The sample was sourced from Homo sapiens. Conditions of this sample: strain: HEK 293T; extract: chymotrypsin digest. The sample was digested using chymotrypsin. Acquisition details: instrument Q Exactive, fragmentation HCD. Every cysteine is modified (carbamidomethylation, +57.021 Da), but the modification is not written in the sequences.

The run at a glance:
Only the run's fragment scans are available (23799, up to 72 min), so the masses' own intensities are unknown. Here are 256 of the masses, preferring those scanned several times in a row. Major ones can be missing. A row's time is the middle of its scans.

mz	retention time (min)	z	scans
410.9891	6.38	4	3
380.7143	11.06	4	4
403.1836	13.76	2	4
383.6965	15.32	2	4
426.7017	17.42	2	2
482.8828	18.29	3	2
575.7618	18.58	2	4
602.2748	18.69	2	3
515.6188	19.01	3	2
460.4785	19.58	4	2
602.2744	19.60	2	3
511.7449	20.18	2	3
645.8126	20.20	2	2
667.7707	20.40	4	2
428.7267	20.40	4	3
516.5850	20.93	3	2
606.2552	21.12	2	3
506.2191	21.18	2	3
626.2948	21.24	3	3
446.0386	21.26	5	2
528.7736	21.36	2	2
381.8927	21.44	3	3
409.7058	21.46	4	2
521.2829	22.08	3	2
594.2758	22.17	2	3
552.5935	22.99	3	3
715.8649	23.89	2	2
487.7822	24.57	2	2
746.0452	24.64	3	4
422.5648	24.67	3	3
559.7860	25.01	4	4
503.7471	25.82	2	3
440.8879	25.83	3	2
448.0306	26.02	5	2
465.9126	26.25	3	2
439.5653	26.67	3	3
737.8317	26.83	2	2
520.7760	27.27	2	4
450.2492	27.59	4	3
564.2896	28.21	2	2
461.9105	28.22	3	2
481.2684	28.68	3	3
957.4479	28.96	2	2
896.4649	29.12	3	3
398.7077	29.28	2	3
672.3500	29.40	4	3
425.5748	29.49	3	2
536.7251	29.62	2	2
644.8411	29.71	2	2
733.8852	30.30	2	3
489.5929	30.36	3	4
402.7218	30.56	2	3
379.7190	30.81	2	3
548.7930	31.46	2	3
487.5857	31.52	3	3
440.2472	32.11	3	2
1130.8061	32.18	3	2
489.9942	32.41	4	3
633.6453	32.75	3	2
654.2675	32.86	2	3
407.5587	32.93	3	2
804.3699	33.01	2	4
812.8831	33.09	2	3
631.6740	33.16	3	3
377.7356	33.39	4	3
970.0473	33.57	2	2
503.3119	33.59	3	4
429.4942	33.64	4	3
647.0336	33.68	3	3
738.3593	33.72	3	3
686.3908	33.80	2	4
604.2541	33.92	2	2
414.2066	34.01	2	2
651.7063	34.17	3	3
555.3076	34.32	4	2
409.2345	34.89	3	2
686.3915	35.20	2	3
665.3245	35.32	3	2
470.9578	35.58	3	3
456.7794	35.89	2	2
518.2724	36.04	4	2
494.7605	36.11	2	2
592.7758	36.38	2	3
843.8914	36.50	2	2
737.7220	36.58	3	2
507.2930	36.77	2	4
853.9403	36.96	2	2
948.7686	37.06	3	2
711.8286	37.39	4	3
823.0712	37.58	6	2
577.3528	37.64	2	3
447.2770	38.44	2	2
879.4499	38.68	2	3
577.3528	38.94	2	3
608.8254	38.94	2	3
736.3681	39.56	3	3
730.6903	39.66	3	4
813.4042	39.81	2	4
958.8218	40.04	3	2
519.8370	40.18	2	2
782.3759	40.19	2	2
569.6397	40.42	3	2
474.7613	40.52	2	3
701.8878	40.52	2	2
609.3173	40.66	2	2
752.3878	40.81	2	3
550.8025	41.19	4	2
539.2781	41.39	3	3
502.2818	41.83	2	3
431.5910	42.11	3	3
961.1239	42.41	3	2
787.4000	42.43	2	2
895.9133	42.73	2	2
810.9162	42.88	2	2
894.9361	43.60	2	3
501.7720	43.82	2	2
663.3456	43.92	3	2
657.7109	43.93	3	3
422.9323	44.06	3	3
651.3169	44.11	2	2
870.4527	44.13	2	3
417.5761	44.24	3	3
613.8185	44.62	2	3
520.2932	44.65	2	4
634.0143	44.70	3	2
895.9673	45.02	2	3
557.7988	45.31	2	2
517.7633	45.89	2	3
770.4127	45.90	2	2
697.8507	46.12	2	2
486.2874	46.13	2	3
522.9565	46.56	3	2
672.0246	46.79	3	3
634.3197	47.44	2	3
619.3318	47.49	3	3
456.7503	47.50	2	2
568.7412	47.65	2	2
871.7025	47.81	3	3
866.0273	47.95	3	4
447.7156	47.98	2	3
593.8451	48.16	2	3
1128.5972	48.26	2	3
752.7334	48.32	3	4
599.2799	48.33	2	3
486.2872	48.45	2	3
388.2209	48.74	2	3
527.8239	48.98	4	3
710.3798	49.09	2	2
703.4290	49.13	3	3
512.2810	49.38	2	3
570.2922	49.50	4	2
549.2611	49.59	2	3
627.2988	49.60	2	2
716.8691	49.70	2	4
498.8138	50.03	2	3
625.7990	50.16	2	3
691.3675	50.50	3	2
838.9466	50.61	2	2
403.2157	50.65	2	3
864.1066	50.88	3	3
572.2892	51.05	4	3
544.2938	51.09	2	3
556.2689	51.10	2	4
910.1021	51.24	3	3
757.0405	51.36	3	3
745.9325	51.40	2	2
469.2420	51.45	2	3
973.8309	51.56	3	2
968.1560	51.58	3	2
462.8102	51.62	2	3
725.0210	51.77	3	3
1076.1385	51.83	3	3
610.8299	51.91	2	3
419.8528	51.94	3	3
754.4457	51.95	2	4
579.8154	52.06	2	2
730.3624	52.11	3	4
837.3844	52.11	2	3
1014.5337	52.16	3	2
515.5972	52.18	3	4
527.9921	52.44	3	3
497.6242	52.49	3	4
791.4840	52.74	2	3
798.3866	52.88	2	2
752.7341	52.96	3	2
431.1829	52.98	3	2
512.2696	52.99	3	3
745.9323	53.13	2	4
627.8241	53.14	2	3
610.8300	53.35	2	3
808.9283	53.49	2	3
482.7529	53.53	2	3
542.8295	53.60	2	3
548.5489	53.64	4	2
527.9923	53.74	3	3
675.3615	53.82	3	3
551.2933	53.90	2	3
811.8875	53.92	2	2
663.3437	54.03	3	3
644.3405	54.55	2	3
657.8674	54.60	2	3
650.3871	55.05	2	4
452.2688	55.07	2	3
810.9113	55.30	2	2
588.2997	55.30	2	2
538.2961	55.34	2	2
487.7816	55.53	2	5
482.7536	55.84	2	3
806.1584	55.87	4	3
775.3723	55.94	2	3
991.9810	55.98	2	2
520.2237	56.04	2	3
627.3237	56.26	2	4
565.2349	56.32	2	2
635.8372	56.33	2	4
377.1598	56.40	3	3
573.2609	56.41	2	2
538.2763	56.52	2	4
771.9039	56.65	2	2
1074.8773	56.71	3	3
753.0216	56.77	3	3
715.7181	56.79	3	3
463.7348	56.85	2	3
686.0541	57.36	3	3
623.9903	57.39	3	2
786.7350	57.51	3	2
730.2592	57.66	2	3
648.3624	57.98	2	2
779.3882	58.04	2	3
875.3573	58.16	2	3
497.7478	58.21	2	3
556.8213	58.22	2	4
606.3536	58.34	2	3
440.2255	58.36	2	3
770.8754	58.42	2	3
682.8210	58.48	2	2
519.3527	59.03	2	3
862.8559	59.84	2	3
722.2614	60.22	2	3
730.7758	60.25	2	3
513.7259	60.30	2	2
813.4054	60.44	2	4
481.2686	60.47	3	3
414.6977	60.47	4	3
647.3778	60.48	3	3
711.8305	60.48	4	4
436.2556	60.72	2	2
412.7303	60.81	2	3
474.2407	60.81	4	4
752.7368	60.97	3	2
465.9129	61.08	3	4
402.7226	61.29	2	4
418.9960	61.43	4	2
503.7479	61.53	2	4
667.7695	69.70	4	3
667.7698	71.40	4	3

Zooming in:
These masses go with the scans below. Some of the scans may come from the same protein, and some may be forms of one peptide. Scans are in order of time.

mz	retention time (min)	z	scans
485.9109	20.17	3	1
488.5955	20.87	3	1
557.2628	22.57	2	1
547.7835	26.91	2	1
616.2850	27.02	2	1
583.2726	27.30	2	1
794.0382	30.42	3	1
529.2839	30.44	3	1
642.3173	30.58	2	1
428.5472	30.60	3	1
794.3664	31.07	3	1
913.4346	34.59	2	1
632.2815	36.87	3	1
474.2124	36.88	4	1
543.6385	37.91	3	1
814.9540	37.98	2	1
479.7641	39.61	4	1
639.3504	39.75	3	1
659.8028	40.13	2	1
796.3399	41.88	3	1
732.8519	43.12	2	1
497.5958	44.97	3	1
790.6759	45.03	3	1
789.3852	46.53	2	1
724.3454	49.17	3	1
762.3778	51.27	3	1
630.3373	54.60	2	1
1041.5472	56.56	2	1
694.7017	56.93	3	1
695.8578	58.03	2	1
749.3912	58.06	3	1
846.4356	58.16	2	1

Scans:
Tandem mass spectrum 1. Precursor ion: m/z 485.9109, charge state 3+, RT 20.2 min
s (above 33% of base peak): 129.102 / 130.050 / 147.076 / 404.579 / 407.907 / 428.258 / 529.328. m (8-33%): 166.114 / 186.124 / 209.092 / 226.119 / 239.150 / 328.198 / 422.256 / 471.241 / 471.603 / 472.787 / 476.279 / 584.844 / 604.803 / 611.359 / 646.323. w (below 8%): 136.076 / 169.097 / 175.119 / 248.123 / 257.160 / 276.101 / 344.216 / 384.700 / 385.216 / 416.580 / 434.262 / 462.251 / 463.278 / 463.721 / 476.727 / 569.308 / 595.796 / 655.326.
Peptide: GKAAGPSLSHTSGGTQ
Confidence in the match: 90%
Close rivals: none
Assigned peaks: 130.05 = y1-NH3, 147.08 = y1, 169.10 = b2-NH3, 186.12 = b2, 226.12 = int(AGP), 239.15 = b3-H2O, 248.12 = y2, 257.16 = b3, 328.20 = b4, 385.22 = b5, 569.31 = b7, 595.80 = b14-H2O++, 604.80 = b14++, 646.32 = b15-H2O++, 655.33 = b15++

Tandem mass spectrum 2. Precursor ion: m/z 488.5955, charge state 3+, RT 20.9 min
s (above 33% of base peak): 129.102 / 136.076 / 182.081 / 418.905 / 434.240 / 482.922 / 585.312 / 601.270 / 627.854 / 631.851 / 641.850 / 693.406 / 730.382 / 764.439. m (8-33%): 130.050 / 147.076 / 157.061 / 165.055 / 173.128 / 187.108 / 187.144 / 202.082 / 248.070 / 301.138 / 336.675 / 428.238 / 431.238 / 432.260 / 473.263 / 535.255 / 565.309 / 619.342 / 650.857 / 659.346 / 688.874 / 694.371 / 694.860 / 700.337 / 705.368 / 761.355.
Peptide: SNNREVAKRNIY
Confidence in the match: 99%
Close rivals: none
Assigned peaks: 136.08 = imm Y, 182.08 = y1, 202.08 = b2, 301.14 = b5++, 432.26 = y7++, 482.92 = prec-NH3+++, 565.31 = y4, 585.31 = b10++, 601.27 = b5, 631.85 = y10++, 641.85 = b11++, 688.87 = y11++, 693.41 = y5, 700.34 = b6, 764.44 = y6

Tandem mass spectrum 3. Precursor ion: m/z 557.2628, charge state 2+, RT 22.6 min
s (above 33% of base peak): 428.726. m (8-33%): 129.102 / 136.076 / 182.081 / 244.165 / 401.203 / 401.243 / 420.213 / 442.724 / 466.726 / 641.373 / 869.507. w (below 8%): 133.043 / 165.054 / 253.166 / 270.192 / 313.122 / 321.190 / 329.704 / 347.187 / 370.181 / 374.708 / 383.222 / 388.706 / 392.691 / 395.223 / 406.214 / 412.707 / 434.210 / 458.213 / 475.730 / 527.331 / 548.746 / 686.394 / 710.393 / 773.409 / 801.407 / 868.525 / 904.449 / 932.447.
Peptide: LRKENCMY
Confidence in the match: 99%
Close rivals: none
Assigned peaks: 133.04 = imm C(cam), 136.08 = imm Y, 182.08 = y1, 253.17 = b2-NH3, 270.19 = b2, 313.12 = y2, 321.19 = b5++, 392.69 = b6-NH3++, 401.20 = b6++, 458.21 = b7-NH3++, 466.73 = b7++, 527.33 = b4, 548.75 = prec-NH3++, 641.37 = b5, 773.41 = a6, 801.41 = b6, 904.45 = a7, 932.45 = b7

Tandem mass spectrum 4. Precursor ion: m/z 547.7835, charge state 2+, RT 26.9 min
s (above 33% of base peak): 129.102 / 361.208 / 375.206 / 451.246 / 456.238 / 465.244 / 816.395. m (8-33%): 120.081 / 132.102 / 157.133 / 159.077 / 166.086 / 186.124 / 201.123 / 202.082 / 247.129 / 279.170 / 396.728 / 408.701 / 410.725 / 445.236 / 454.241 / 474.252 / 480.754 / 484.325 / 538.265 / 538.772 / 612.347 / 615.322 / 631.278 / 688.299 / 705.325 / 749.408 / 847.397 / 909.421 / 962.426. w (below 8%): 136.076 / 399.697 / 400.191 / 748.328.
Peptide: SNSRGEGKLF
Confidence in the match: 99%
Close rivals: none
Assigned peaks: 120.08 = imm F, 166.09 = y1, 186.12 = int(GK), 202.08 = b2, 279.17 = y2, 399.70 = b8-H2O++, 400.19 = b8-NH3++, 408.70 = b8++, 456.24 = b9-H2O++, 465.24 = b9++, 538.77 = prec-H2O++, 631.28 = b6, 688.30 = b7, 816.40 = b8

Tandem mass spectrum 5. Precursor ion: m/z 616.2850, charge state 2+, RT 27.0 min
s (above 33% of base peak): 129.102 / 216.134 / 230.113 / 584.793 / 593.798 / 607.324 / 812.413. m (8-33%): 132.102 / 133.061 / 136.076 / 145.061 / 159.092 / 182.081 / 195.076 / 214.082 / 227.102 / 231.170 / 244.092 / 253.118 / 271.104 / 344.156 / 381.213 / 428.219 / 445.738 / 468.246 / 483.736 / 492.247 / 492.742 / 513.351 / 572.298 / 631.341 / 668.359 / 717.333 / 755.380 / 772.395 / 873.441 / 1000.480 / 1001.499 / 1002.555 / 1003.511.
Peptide: GSSGMGSTVSKAY
Confidence in the match: 99%
Close rivals: none
Assigned peaks: 136.08 = imm Y, 145.06 = b2, 182.08 = y1, 214.08 = b3-H2O, 253.12 = y2, 271.10 = b4-H2O, 381.21 = y3, 468.25 = y4, 668.36 = y6, 812.41 = y8, 1000.48 = y10

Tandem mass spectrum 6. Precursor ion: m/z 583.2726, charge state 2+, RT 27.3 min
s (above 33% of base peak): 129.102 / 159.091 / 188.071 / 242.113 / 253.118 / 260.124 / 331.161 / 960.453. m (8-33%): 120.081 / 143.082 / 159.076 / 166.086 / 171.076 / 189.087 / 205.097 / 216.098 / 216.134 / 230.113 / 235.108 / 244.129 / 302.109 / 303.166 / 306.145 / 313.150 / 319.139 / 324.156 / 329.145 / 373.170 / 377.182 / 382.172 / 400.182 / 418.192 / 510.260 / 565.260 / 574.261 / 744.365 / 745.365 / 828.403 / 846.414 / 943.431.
Peptide: KSGGVGGSNTN[+0.9840]W selected as M+1
Confidence in the match: 55%
Close rivals: KSGGVGGSN[+0.9840]TNW selected as M+1 (15%); KSGGVGGSNTNW selected as M+2 (10%); another sequence or form (20%)
Either deamidation, or the instrument picked a heavier isotope.
Assigned peaks (best match): 159.09 = imm W, 205.10 = y1, 216.13 = b2, 313.15 = b4-NH3, 574.26 = prec-NH3++, 744.37 = b9, 745.37 = b9 isotope, 960.45 = b11

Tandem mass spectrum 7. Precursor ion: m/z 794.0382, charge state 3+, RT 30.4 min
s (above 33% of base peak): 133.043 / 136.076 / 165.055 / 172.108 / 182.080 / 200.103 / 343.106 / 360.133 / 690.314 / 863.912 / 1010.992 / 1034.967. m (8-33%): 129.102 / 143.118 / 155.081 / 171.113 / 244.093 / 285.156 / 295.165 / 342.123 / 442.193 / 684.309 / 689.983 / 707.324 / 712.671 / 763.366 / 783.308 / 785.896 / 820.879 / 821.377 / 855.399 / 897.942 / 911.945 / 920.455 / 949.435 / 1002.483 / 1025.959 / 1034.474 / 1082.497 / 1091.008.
Peptide: QACPTQDCNKKVIDQQNGLY
Confidence in the match: 90%
Close rivals: none
Assigned peaks: 133.04 = imm C(cam), 136.08 = imm Y, 143.12 = int(GL-CO), 171.11 = int(GL), 172.11 = a2, 182.08 = y1, 200.10 = b2, 244.09 = int(QD), 285.16 = int(NGL), 295.17 = y2, 342.12 = b3-H2O, 343.11 = b3-NH3, 360.13 = b3, 442.19 = int(PTQD), 763.37 = b13-H2O++, 783.31 = b7-H2O, 820.88 = b14-H2O++, 821.38 = b14-NH3++, 911.95 = y15++, 949.44 = b16-NH3++, 1002.48 = y17-NH3++, 1010.99 = y17++, 1034.47 = b18-H2O++, 1034.97 = b18-NH3++, 1082.50 = y18-NH3++, 1091.01 = y18++

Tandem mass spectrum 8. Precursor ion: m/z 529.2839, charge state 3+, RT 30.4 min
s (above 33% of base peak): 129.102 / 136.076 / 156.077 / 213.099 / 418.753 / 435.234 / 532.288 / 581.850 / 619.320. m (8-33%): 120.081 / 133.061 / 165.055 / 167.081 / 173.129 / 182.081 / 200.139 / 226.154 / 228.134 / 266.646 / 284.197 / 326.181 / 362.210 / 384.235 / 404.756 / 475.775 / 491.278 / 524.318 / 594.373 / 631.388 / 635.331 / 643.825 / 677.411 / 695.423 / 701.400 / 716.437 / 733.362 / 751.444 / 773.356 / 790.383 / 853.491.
Peptide: NIRPITTGNSPPRY
Confidence in the match: 99%
Close rivals: none
Assigned peaks: 136.08 = imm Y, 182.08 = y1, 200.14 = a2, 228.13 = b2, 266.65 = y4++, 384.24 = b3, 435.23 = y3, 532.29 = y4, 594.37 = b5, 619.32 = y5, 677.41 = b6-H2O, 695.42 = b6, 733.36 = y6, 773.36 = y7-NH3, 790.38 = y7, 853.49 = b8

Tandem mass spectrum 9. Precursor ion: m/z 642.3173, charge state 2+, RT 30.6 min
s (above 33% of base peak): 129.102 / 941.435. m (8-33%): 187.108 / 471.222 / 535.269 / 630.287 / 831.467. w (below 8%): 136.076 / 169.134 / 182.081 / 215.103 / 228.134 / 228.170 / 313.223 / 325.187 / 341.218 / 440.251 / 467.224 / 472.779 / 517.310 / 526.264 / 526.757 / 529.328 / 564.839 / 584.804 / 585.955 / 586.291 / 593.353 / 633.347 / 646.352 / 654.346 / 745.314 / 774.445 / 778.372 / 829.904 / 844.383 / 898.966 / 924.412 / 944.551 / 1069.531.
Peptide: DVKPVDYREY
Confidence in the match: 99%
Close rivals: none
Assigned peaks: 136.08 = imm Y, 182.08 = y1, 187.11 = a2, 215.10 = b2, 228.17 = int(VK), 325.19 = b3-H2O, 440.25 = b4, 467.22 = y3, 471.22 = y7++, 526.26 = y8-H2O++, 526.76 = y8-NH3++, 535.27 = y8++, 584.80 = y9++, 630.29 = y4, 654.35 = b6, 745.31 = y5, 844.38 = y6, 924.41 = y7-NH3, 941.44 = y7, 1069.53 = y8

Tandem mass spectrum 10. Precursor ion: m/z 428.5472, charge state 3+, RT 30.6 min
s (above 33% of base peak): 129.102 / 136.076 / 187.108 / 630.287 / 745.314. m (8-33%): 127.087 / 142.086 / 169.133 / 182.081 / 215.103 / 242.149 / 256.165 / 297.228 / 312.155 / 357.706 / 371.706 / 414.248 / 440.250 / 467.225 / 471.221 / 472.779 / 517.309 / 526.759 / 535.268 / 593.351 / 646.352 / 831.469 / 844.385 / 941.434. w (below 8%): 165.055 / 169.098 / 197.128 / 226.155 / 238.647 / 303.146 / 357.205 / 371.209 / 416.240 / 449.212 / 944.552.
Same neutral mass as scan 9, in a different charge state and at about the same time. Recurring here: that scan's y1, y3, y4, y5, y6, y7, y7++ and y8++.
Peptide: DVKPVDYREY
Confidence in the match: 99%
Close rivals: none
Assigned peaks: 136.08 = imm Y, 169.13 = int(PV-CO), 182.08 = y1, 187.11 = a2, 197.13 = int(PV), 215.10 = b2, 226.16 = int(KP), 312.16 = int(PVD), 440.25 = b4, 449.21 = y3-H2O, 467.23 = y3, 471.22 = y7++, 526.76 = y8-NH3++, 535.27 = y8++, 630.29 = y4, 745.31 = y5, 844.39 = y6, 941.43 = y7

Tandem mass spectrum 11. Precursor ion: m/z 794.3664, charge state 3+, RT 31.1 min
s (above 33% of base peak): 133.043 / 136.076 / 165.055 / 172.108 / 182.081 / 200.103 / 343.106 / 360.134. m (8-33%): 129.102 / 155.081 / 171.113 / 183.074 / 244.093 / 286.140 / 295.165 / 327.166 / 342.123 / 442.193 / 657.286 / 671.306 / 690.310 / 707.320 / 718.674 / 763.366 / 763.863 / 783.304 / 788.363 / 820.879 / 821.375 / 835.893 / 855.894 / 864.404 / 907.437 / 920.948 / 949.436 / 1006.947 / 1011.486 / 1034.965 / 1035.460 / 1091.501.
Peptide: QACPTQDCNKKVIDQQN[+0.9840]GLY
Confidence in the match: 45%
Close rivals: QACPTQDCN[+0.9840]KKVIDQQNGLY (5%); another sequence or form (50%)
The peaks do not settle the modification site.
Assigned peaks (best match): 133.04 = imm C(cam), 136.08 = imm Y, 171.11 = int(GL), 172.11 = a2, 182.08 = y1, 183.07 = b2-NH3, 200.10 = b2, 244.09 = int(QD), 286.14 = int(N[+0.9840]GL), 295.17 = y2, 327.17 = int(PTQ), 342.12 = b3-H2O, 343.11 = b3-NH3, 360.13 = b3, 442.19 = int(PTQD), 657.29 = b11-H2O++, 707.32 = b12-NH3++, 763.37 = b13-H2O++, 763.86 = b13-NH3++, 783.30 = b7-H2O, 788.36 = prec-H2O+++, 820.88 = b14-H2O++, 821.38 = b14-NH3++, 949.44 = b16-NH3++, 1006.95 = b17-NH3++, 1011.49 = y17++, 1034.97 = b18-H2O++, 1035.46 = b18-NH3++, 1091.50 = y18++

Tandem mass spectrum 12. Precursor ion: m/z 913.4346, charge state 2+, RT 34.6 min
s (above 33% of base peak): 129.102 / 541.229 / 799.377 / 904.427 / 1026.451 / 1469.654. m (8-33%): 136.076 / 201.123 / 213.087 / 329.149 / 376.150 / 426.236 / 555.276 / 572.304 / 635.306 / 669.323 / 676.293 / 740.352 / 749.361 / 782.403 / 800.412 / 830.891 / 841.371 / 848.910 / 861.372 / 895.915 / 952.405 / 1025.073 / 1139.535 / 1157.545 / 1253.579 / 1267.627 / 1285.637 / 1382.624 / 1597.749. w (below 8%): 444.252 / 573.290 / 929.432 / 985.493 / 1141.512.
Peptide: EVKSENLGQGDKPDYF
Confidence in the match: 99%
Close rivals: none
Assigned peaks: 136.08 = imm Y, 201.12 = a2, 213.09 = int(PD), 329.15 = y2, 376.15 = int(PDY), 426.24 = b4-H2O, 541.23 = y4, 555.28 = b5-H2O, 573.29 = b5, 669.32 = y5, 740.35 = b14-H2O++, 749.36 = b14++, 782.40 = b7-H2O, 799.38 = y14++, 800.41 = b7, 830.89 = b15++, 841.37 = y7, 848.91 = y15++, 904.43 = prec-H2O++, 952.41 = y8-NH3, 985.49 = b9, 1026.45 = y9, 1139.54 = y10, 1157.55 = b11, 1253.58 = y11, 1267.63 = b12-H2O, 1285.64 = b12, 1382.62 = y12, 1469.65 = y13, 1597.75 = y14

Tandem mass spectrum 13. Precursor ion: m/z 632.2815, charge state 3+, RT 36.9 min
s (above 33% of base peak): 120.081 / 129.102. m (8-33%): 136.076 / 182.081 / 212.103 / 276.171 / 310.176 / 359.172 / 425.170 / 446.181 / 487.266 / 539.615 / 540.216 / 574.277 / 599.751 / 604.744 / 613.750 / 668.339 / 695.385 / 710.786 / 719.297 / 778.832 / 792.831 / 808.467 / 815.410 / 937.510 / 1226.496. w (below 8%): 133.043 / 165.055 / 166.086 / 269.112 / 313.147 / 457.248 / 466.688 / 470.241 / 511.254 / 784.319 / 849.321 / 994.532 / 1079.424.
Peptide: RCEKCDTEFPNFKY selected as M+1
Confidence in the match: 99%
Close rivals: none
Assigned peaks: 120.08 = imm F, 133.04 = imm C(cam), 136.08 = imm Y, 182.08 = y1, 212.10 = int(PN), 276.17 = int(FK), 310.18 = y2, 359.17 = int(FPN), 425.17 = b6++, 446.18 = b3, 457.25 = y3, 466.69 = b7-H2O++, 487.27 = int(PNFK), 540.22 = b8++, 574.28 = b4, 604.74 = b9-H2O++, 613.75 = b9++, 668.34 = y5, 710.79 = b11-NH3++, 719.30 = b11++, 784.32 = b12-NH3++, 792.83 = b12++, 815.41 = y6, 1079.42 = b8, 1226.50 = b9

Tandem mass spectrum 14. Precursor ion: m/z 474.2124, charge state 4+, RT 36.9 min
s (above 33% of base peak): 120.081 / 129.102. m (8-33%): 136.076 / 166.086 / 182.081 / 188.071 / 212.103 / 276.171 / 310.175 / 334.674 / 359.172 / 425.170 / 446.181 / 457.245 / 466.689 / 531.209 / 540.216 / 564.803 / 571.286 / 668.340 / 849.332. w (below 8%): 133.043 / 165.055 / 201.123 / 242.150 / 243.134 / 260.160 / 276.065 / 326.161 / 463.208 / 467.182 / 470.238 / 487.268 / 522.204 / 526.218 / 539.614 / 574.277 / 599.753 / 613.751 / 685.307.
Peptide: RCEKCDTEFPNFKY
Confidence in the match: 99%
Close rivals: none
Assigned peaks: 120.08 = imm F, 133.04 = imm C(cam), 136.08 = imm Y, 182.08 = y1, 212.10 = int(PN), 276.07 = int(CD), 276.17 = int(FK), 310.18 = y2, 326.16 = y5-NH3++, 334.67 = y5++, 359.17 = int(FPN), 425.17 = b6++, 446.18 = b3, 457.25 = y3, 466.69 = b7-H2O++, 467.18 = b7-NH3++, 487.27 = int(PNFK), 531.21 = b8-H2O++, 540.22 = b8++, 571.29 = y4, 574.28 = b4, 613.75 = b9++, 668.34 = y5, 849.33 = b6

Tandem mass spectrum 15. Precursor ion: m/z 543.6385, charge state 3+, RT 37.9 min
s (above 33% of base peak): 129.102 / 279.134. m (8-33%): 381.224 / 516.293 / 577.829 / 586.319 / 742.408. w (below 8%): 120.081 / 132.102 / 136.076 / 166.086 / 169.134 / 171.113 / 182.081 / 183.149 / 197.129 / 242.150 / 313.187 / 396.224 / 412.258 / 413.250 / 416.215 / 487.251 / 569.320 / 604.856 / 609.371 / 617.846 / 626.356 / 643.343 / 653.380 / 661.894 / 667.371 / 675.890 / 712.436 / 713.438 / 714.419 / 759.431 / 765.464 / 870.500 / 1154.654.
Peptide: KSAEAVGVKIGNPVPY
Confidence in the match: 99%
Close rivals: none
Assigned peaks: 136.08 = imm Y, 169.13 = int(PV-CO), 171.11 = int(AV), 182.08 = y1, 197.13 = int(PV), 279.13 = y2, 413.25 = int(KIGN), 416.22 = b4, 487.25 = b5, 569.32 = b12-NH3++, 577.83 = b12++, 586.32 = b6, 617.85 = b13-NH3++, 626.36 = b13++, 643.34 = b7, 667.37 = b14-NH3++, 675.89 = b14++, 714.42 = a8, 742.41 = b8, 870.50 = b9, 1154.65 = b12

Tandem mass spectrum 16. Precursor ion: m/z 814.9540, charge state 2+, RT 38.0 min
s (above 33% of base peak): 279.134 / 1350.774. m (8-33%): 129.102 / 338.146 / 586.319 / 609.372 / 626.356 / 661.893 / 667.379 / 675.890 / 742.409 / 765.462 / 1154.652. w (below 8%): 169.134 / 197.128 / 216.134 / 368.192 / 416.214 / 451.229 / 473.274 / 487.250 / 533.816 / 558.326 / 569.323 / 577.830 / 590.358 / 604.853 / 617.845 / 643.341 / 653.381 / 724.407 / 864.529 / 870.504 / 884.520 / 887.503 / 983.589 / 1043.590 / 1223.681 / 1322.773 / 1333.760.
Same neutral mass as scan 15, in a different charge state and at about the same time. Recurring here: scan 15's b7, b8, b9, b12, b12++, b13++, b14++ and y2.
Peptide: KSAEAVGVKIGNPVPY
Confidence in the match: 99%
Close rivals: none
Assigned peaks: 169.13 = int(PV-CO), 197.13 = int(PV), 216.13 = b2, 279.13 = y2, 368.19 = int(GNPV), 416.21 = b4, 487.25 = b5, 558.33 = a6, 577.83 = b12++, 586.32 = b6, 617.85 = b13-NH3++, 626.36 = b13++, 643.34 = b7, 667.38 = b14-NH3++, 675.89 = b14++, 742.41 = b8, 870.50 = b9, 887.50 = y8, 983.59 = b10, 1043.59 = y10, 1154.65 = b12, 1322.77 = a14, 1350.77 = b14

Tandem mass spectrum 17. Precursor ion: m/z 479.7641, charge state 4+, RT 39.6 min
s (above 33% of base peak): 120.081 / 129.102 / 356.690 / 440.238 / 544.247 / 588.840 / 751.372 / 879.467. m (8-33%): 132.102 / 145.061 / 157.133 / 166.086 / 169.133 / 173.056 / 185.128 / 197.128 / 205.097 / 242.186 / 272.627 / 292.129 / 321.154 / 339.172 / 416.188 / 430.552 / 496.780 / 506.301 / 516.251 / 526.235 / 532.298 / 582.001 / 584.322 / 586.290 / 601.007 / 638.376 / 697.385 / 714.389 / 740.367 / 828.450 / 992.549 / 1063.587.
Peptide: DGSRQPVLAIKGARVSDF
Confidence in the match: 99%
Close rivals: none
Assigned peaks: 120.08 = imm F, 145.06 = a2, 157.13 = int(LA-CO), 166.09 = y1, 169.13 = int(PV-CO), 173.06 = b2, 185.13 = int(LA), 197.13 = int(PV), 242.19 = int(IK), 272.63 = b5++, 321.15 = b6++, 416.19 = b4, 440.24 = y8++, 496.78 = y9++, 516.25 = a5, 526.24 = b5-H2O, 532.30 = y10++, 544.25 = b5, 582.00 = y16+++, 584.32 = b17+++, 588.84 = y11++, 601.01 = y17+++, 638.38 = y12++, 740.37 = b7, 751.37 = y7, 879.47 = y8, 992.55 = y9, 1063.59 = y10

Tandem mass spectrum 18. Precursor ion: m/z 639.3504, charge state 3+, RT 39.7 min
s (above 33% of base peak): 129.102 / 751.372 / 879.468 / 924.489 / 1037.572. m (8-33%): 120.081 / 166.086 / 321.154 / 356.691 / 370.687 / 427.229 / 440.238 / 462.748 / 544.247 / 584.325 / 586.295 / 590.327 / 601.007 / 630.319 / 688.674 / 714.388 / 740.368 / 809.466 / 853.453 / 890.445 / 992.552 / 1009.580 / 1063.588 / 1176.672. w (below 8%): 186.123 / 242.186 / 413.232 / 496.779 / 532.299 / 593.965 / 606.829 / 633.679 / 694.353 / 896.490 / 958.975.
Same neutral mass as scan 17, in a different charge state and at about the same time. Shared peaks include that scan's y7, y8, y8++, y9, y9++, y10, y10++ and y17+++.
Peptide: DGSRQPVLAIKGARVSDF
Confidence in the match: 99%
Close rivals: none
Assigned peaks: 120.08 = imm F, 166.09 = y1, 186.12 = int(KG), 242.19 = int(IK), 321.15 = b6++, 370.69 = b7++, 427.23 = b8++, 440.24 = y8++, 462.75 = b9++, 496.78 = y9++, 532.30 = y10++, 544.25 = b5, 601.01 = y17+++, 633.68 = prec-NH3+++, 694.35 = y6, 740.37 = b7, 751.37 = y7, 809.47 = b16-H2O++, 853.45 = b8, 879.47 = y8, 896.49 = a9, 924.49 = b9, 992.55 = y9, 1009.58 = a10, 1037.57 = b10, 1063.59 = y10, 1176.67 = y11

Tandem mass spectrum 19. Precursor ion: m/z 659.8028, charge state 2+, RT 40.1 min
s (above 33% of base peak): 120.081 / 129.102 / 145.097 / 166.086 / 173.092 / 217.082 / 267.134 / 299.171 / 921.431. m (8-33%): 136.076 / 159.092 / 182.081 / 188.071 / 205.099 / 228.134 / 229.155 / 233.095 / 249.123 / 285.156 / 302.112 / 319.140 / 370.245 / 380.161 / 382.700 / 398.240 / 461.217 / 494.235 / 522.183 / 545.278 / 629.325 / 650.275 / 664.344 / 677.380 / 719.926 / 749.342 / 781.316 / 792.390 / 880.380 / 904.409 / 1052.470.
Peptide: TAVKNDYEMTF
Confidence in the match: 99%
Close rivals: none
Assigned peaks: 120.08 = imm F, 136.08 = imm Y, 145.10 = a2, 166.09 = y1, 173.09 = b2, 205.10 = int(MT-CO), 233.10 = int(MT), 249.12 = y2-H2O, 267.13 = y2, 380.16 = y3-H2O, 461.22 = b8++, 522.18 = int(NDYE), 629.33 = b6, 792.39 = b7, 904.41 = b8-NH3, 921.43 = b8, 1052.47 = b9

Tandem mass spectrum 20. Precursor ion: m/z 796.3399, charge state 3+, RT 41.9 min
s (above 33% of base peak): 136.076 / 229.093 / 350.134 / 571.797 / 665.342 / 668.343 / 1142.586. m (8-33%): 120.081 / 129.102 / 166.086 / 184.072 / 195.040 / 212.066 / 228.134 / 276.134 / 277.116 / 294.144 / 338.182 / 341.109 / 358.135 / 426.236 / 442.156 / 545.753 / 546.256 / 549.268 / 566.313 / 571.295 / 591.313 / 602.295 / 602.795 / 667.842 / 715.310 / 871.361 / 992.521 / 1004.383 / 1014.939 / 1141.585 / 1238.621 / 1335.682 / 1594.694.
Peptide: NNETSVM[+15.9949]PCEDDHHLPTVQF selected as M+1
Confidence in the match: 90%
Close rivals: none
Assigned peaks: 120.08 = imm F, 166.09 = y1, 212.07 = b2-NH3, 229.09 = b2, 276.13 = y2-H2O, 277.12 = y2-NH3, 294.14 = y2, 341.11 = b3-NH3, 358.14 = b3, 426.24 = int(PTVQ), 442.16 = b4-NH3, 591.31 = y5, 871.36 = y14++, 1014.94 = y17++, 1594.69 = y13

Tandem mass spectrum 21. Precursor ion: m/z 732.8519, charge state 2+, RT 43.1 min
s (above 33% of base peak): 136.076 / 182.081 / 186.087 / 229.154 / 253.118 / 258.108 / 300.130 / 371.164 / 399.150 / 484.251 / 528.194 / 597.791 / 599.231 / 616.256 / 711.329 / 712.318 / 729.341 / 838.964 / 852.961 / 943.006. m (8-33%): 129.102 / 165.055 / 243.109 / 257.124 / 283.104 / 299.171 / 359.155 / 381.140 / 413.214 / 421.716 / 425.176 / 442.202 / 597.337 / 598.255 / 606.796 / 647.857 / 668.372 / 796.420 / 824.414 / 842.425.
Peptide: QESAEAILGQNAAY
Confidence in the match: 90%
Close rivals: none
Assigned peaks: 136.08 = imm Y, 182.08 = y1, 186.09 = int(GQ), 243.11 = int(QN), 253.12 = y2, 257.12 = int(NAA), 258.11 = b2, 299.17 = int(LGQ), 300.13 = int(GQN), 359.16 = int(SAEA), 371.16 = int(GQNA), 399.15 = b4-NH3, 413.21 = int(LGQN), 528.19 = b5-NH3, 599.23 = b6-NH3, 616.26 = b6, 711.33 = b7-H2O, 712.32 = b7-NH3, 729.34 = b7, 824.41 = b8-H2O, 842.43 = b8

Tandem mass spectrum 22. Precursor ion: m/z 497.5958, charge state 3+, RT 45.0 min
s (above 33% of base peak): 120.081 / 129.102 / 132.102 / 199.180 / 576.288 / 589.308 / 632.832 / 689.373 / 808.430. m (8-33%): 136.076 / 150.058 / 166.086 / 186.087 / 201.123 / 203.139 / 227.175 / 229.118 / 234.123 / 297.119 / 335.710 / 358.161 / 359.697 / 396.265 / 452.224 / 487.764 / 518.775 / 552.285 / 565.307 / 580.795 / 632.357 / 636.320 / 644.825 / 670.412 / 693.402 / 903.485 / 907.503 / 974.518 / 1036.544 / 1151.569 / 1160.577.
Peptide: KLRGWFDAEGQAL
Confidence in the match: 99%
Close rivals: none
Assigned peaks: 120.08 = imm F, 132.10 = y1, 203.14 = y2, 487.76 = b8++, 552.29 = b9++, 580.80 = b10++, 644.83 = b11++, 903.49 = b7, 974.52 = b8, 1160.58 = b10
Probably mixed in: ILIDEVDKIGRGY/3 at m/z 497.61, with 227.18 = b2, 452.22 = y4, 565.31 = y5, 693.40 = y6, 808.43 = y7, 907.50 = y8, 1036.54 = y9, 1151.57 = y10

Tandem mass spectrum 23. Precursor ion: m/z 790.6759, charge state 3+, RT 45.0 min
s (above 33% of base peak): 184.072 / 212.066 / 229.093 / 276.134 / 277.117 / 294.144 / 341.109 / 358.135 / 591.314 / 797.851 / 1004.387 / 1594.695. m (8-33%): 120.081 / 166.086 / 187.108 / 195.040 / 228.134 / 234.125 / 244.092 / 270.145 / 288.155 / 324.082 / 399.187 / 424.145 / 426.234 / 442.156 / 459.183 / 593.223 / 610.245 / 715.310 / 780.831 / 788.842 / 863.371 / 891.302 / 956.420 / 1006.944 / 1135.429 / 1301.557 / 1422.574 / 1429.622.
Peptide: NNETSVMPCEDDHHLPTVQF
Confidence in the match: 90%
Close rivals: none
Assigned peaks: 120.08 = imm F, 166.09 = y1, 187.11 = int(SV), 212.07 = b2-NH3, 228.13 = int(VQ), 229.09 = b2, 244.09 = int(NE), 270.15 = int(TSV-H2O), 276.13 = y2-H2O, 277.12 = y2-NH3, 288.16 = int(TSV), 294.14 = y2, 341.11 = b3-NH3, 358.14 = b3, 426.23 = int(PTVQ), 442.16 = b4-NH3, 459.18 = b4, 591.31 = y5, 788.84 = y13-H2O++, 797.85 = y13++, 863.37 = y14++, 956.42 = y16++, 1006.94 = y17++, 1594.70 = y13

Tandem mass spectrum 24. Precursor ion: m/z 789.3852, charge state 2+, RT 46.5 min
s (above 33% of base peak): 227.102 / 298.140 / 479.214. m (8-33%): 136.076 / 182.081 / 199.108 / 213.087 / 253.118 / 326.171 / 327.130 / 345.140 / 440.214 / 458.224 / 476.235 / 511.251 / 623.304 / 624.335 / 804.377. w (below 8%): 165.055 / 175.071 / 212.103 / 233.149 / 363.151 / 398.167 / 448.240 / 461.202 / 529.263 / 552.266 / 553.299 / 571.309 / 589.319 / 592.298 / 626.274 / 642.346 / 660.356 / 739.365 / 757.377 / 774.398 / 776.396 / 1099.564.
Peptide: SSSTIIANPDIPEAY
Confidence in the match: 99%
Close rivals: none
Assigned peaks: 136.08 = imm Y, 175.07 = b2, 182.08 = y1, 199.11 = int(PE-CO), 212.10 = int(NP), 213.09 = int(PD), 227.10 = int(PE), 253.12 = y2, 298.14 = int(PEA), 326.17 = int(PDI), 327.13 = int(NPD), 345.14 = b4-H2O, 363.15 = b4, 398.17 = int(ANPD), 440.21 = int(NPDI), 448.24 = a5, 458.22 = b5-H2O, 461.20 = y4-H2O, 476.24 = b5, 479.21 = y4, 552.27 = int(PDIPE), 571.31 = b6-H2O, 589.32 = b6, 592.30 = y5, 623.30 = int(PDIPEA), 642.35 = b7-H2O, 660.36 = b7, 757.38 = b8-NH3, 774.40 = b8, 804.38 = y7, 1099.56 = b11

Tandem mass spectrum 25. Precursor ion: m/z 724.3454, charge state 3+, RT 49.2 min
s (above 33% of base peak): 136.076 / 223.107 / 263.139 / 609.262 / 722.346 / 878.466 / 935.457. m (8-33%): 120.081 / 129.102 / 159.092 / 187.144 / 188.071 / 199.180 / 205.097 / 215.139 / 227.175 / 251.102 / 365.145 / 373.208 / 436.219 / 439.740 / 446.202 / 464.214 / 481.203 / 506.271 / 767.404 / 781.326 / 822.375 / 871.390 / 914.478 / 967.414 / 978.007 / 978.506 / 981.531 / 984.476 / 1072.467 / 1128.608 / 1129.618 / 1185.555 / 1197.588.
Peptide: MDTSGKVVTATLWGEDADKF
Confidence in the match: 60%
Close rivals: another sequence or form (40%)
Assigned peaks: 120.08 = imm F, 159.09 = imm W, 781.33 = y7, 967.41 = y8

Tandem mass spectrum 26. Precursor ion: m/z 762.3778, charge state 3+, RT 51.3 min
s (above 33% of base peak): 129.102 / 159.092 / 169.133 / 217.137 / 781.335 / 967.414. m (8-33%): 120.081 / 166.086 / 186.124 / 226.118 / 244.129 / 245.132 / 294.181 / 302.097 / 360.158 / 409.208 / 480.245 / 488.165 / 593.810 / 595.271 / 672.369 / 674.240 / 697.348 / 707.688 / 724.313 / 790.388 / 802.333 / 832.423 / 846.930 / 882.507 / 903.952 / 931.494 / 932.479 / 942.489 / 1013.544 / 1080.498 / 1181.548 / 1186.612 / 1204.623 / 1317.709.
Peptide: LMDTSGKVVTATLWGEDADKF selected as M+1
Confidence in the match: 99%
Close rivals: none
Assigned peaks: 120.08 = imm F, 159.09 = imm W, 166.09 = y1, 186.12 = int(GK), 217.14 = a2, 244.13 = int(DK), 245.13 = b2, 294.18 = y2, 302.10 = int(GED), 360.16 = b3, 409.21 = y3, 480.25 = y4, 593.81 = b12-H2O++, 595.27 = y5, 724.31 = y6, 781.34 = y7, 832.42 = b8, 903.95 = y17-NH3++, 931.49 = b9, 967.41 = y8, 1080.50 = y9, 1181.55 = y10, 1186.61 = b12-H2O, 1204.62 = b12, 1317.71 = b13

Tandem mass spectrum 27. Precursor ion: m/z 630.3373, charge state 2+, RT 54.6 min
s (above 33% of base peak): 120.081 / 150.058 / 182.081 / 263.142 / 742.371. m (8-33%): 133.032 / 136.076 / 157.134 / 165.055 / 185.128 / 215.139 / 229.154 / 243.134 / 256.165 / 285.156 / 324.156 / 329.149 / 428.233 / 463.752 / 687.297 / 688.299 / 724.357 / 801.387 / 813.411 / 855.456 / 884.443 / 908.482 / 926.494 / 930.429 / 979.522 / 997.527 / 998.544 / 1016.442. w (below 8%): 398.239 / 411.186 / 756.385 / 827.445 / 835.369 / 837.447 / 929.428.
Peptide: VGQLSEGAIAAIM
Confidence in the match: 99%
Close rivals: none
Assigned peaks: 150.06 = y1, 256.17 = int(AIA), 263.14 = y2, 285.16 = b3, 398.24 = b4, 724.36 = b8-H2O, 742.37 = b8, 837.45 = b9-H2O, 855.46 = b9, 908.48 = b10-H2O, 926.49 = b10, 979.52 = b11-H2O, 997.53 = b11

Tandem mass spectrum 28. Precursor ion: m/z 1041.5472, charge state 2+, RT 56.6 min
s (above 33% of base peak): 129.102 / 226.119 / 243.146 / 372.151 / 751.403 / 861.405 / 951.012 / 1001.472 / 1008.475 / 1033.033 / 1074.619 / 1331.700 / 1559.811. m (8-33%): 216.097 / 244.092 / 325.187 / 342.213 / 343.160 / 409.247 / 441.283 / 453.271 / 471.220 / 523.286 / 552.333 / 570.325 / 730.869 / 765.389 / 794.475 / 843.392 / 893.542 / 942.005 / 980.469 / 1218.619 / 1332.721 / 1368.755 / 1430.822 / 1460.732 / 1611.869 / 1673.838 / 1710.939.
Peptide: NEQVDKFFPLIEVNKVY
Confidence in the match: 99%
Close rivals: none
Assigned peaks: 216.10 = a2, 243.15 = int(NK), 244.09 = b2, 342.21 = int(VNK), 343.16 = int(QVD), 372.15 = b3, 409.25 = y3, 441.28 = int(VNKV), 453.27 = int(PLIE), 471.22 = b4, 523.29 = y4, 730.87 = b12++, 751.40 = y6, 843.39 = b7-H2O, 861.41 = b7, 942.01 = b16-H2O++, 951.01 = b16++, 1008.48 = b8, 1033.03 = prec-NH3++, 1074.62 = y9, 1218.62 = b10, 1331.70 = b11, 1368.76 = y11, 1460.73 = b12, 1559.81 = b13, 1611.87 = y13, 1673.84 = b14, 1710.94 = y14

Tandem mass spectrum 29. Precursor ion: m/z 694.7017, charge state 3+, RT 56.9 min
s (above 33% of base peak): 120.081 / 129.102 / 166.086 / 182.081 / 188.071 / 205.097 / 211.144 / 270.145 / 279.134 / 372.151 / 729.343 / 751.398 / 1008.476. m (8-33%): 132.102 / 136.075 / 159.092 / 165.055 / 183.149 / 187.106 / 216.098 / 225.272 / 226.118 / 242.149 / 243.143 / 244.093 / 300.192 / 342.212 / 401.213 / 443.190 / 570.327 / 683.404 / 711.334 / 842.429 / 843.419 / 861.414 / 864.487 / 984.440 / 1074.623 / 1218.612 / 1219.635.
Same neutral mass as scan 28, in a different charge state and at about the same time. The peaks in common include that scan's b2, b3, b7, b8, b10, y6 and y9.
Peptide: NEQVDKFFPLIEVNKVY
Confidence in the match: 90%
Close rivals: none
Assigned peaks: 120.08 = imm F, 136.08 = imm Y, 182.08 = y1, 216.10 = a2, 244.09 = b2, 342.21 = int(VNK), 372.15 = b3, 751.40 = y6, 861.41 = b7, 864.49 = y7, 1008.48 = b8, 1074.62 = y9, 1218.61 = b10

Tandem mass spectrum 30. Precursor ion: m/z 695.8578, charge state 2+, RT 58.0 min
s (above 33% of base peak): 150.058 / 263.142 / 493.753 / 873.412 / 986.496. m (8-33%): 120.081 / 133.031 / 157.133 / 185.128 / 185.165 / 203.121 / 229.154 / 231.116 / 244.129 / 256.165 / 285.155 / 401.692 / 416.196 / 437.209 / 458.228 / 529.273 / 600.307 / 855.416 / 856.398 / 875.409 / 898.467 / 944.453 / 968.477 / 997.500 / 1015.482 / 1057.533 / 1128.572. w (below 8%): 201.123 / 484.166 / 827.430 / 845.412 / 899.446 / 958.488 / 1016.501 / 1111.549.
Against scan 27, the neutral mass is about 131.04 Da heavier. The peaks in common include scan 27's y1 and y2. Moved by the same mass: scan 27's b3 to 416.20 (b4 here), b8 to 873.41 (b9 here), b9 to 986.50 (b10 here), b10 to 1057.53 (b11 here), b11 to 1128.57 (b12 here).
Peptide: MVGQLSEGAIAAIM
Confidence in the match: 99%
Close rivals: none
Assigned peaks: 150.06 = y1, 157.13 = int(AI-CO), 185.13 = int(AI), 201.12 = int(LS), 203.12 = a2, 231.12 = b2, 256.17 = int(AIA), 263.14 = y2, 285.16 = int(VGQ), 416.20 = b4, 458.23 = int(QLSE), 845.41 = a9, 873.41 = b9, 968.48 = b10-H2O, 986.50 = b10, 1057.53 = b11, 1111.55 = b12-NH3, 1128.57 = b12

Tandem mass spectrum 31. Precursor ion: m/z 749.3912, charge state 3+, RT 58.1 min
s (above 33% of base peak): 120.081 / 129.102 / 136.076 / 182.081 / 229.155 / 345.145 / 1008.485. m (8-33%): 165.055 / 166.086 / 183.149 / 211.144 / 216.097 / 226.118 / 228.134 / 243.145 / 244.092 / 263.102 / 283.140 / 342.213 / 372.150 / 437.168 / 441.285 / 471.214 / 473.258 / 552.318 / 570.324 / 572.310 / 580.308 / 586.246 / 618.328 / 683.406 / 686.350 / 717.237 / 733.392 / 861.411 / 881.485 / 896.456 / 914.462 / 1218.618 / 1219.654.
Peptide: NEQVDKFFPLIEVNKVYY selected as M+1
Confidence in the match: 99%
Close rivals: none
Assigned peaks: 120.08 = imm F, 136.08 = imm Y, 182.08 = y1, 183.15 = int(PL-CO), 211.14 = int(PL), 216.10 = a2, 228.13 = int(QV), 243.15 = int(NK), 244.09 = b2, 342.21 = int(VNK), 345.15 = y2, 372.15 = b3, 441.29 = int(VNKV), 572.31 = y4, 586.25 = b5, 686.35 = y5, 861.41 = b7, 896.46 = y7-H2O, 914.46 = y7, 1008.49 = b8, 1218.62 = b10

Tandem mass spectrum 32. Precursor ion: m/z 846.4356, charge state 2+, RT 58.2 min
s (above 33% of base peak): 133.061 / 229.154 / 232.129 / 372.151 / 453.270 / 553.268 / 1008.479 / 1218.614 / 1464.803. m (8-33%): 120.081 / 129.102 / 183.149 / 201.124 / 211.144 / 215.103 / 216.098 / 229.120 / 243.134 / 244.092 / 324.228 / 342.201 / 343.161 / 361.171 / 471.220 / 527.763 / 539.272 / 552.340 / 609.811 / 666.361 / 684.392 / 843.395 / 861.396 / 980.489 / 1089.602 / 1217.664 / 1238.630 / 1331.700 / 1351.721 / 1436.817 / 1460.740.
Compared with scan 28, this peptide measures about 390.22 Da lighter. Shared peaks include that scan's b2, b3, b4, b8, b10, b11 and b12. Shifted by that mass: that scan's y4 to 133.06 (y1 here), y6 to 361.17 (y3 here), y9 to 684.39 (y6 here).
Peptide: NEQVDKFFPLIEVN
Confidence in the match: 99%
Close rivals: none
Assigned peaks: 120.08 = imm F, 133.06 = y1, 183.15 = int(PL-CO), 201.12 = int(EV-CO), 211.14 = int(PL), 215.10 = y2-NH3, 216.10 = a2, 229.12 = int(EV), 232.13 = y2, 243.13 = int(IE), 244.09 = b2, 324.23 = int(PLI), 342.20 = int(IEV), 343.16 = y3-H2O, 361.17 = y3, 372.15 = b3, 453.27 = int(PLIE), 471.22 = b4, 552.34 = int(PLIEV), 553.27 = b9++, 609.81 = b10++, 684.39 = y6, 843.40 = b7-H2O, 980.49 = a8, 1008.48 = b8, 1089.60 = y9-NH3, 1218.61 = b10, 1331.70 = b11, 1460.74 = b12

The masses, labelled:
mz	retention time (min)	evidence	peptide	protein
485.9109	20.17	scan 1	GKAAGPSLSHTSGGTQ	RPA1
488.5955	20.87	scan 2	SNNREVAKRNIY	RPA1
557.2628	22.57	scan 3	LRKENCMY	RPA1
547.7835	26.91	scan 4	SNSRGEGKLF	RPA1
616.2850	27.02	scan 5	GSSGMGSTVSKAY	RPA1
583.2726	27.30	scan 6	KSGGVGGSNTN[+0.9840]W selected as M+1 (uncertain)	RPA1
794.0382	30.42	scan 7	QACPTQDCNKKVIDQQNGLY	RPA1
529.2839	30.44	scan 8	NIRPITTGNSPPRY	RPA1
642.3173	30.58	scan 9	DVKPVDYREY	RPA1
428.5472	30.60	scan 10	DVKPVDYREY	RPA1
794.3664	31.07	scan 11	QACPTQDCNKKVIDQQN[+0.9840]GLY (only a guess)	RPA1, if the peptide is right
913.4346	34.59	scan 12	EVKSENLGQGDKPDYF	RPA1
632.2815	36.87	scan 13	RCEKCDTEFPNFKY selected as M+1	RPA1
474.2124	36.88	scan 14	RCEKCDTEFPNFKY	RPA1
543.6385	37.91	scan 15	KSAEAVGVKIGNPVPY	RPA1
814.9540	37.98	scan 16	KSAEAVGVKIGNPVPY	RPA1
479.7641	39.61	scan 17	DGSRQPVLAIKGARVSDF	RPA1
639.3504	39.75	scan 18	DGSRQPVLAIKGARVSDF	RPA1
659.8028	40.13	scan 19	TAVKNDYEMTF	RPA1
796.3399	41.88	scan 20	NNETSVM[+15.9949]PCEDDHHLPTVQF selected as M+1	RPA1
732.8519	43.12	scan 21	QESAEAILGQNAAY	RPA1
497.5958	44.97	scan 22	KLRGWFDAEGQAL	RPA1
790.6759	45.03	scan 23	NNETSVMPCEDDHHLPTVQF	RPA1
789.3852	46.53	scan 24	SSSTIIANPDIPEAY	RPA1
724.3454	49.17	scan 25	MDTSGKVVTATLWGEDADKF (uncertain)	RPA1, if the peptide is right
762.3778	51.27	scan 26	LMDTSGKVVTATLWGEDADKF selected as M+1	RPA1
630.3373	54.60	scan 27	VGQLSEGAIAAIM	RPA1
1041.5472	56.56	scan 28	NEQVDKFFPLIEVNKVY	RPA1
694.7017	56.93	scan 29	NEQVDKFFPLIEVNKVY	RPA1
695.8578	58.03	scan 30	MVGQLSEGAIAAIM	RPA1
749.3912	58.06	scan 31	NEQVDKFFPLIEVNKVYY selected as M+1	RPA1
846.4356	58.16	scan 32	NEQVDKFFPLIEVN	RPA1

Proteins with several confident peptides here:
- Scans 1, 2, 3, 4, 5, 6, 7, 8, 9, 10, 12, 13, 14, 15, 16, 17, 18, 19, 20, 21, 22, 23, 24, 26, 27, 28, 29, 30, 31 and 32: 24 peptides of Replication protein A 70 kDa DNA-binding subunit (RPA1, P27694). These scans cover residues 1-14, 29-42, 103-118, 147-159, 166-181, 213-222, 239-256, 270-300, 336-386, 395-422, 431-442, 447-462, 471-512, 533-546 and 593-602 of its 616 residues. Scans 11 and 25 may belong here too.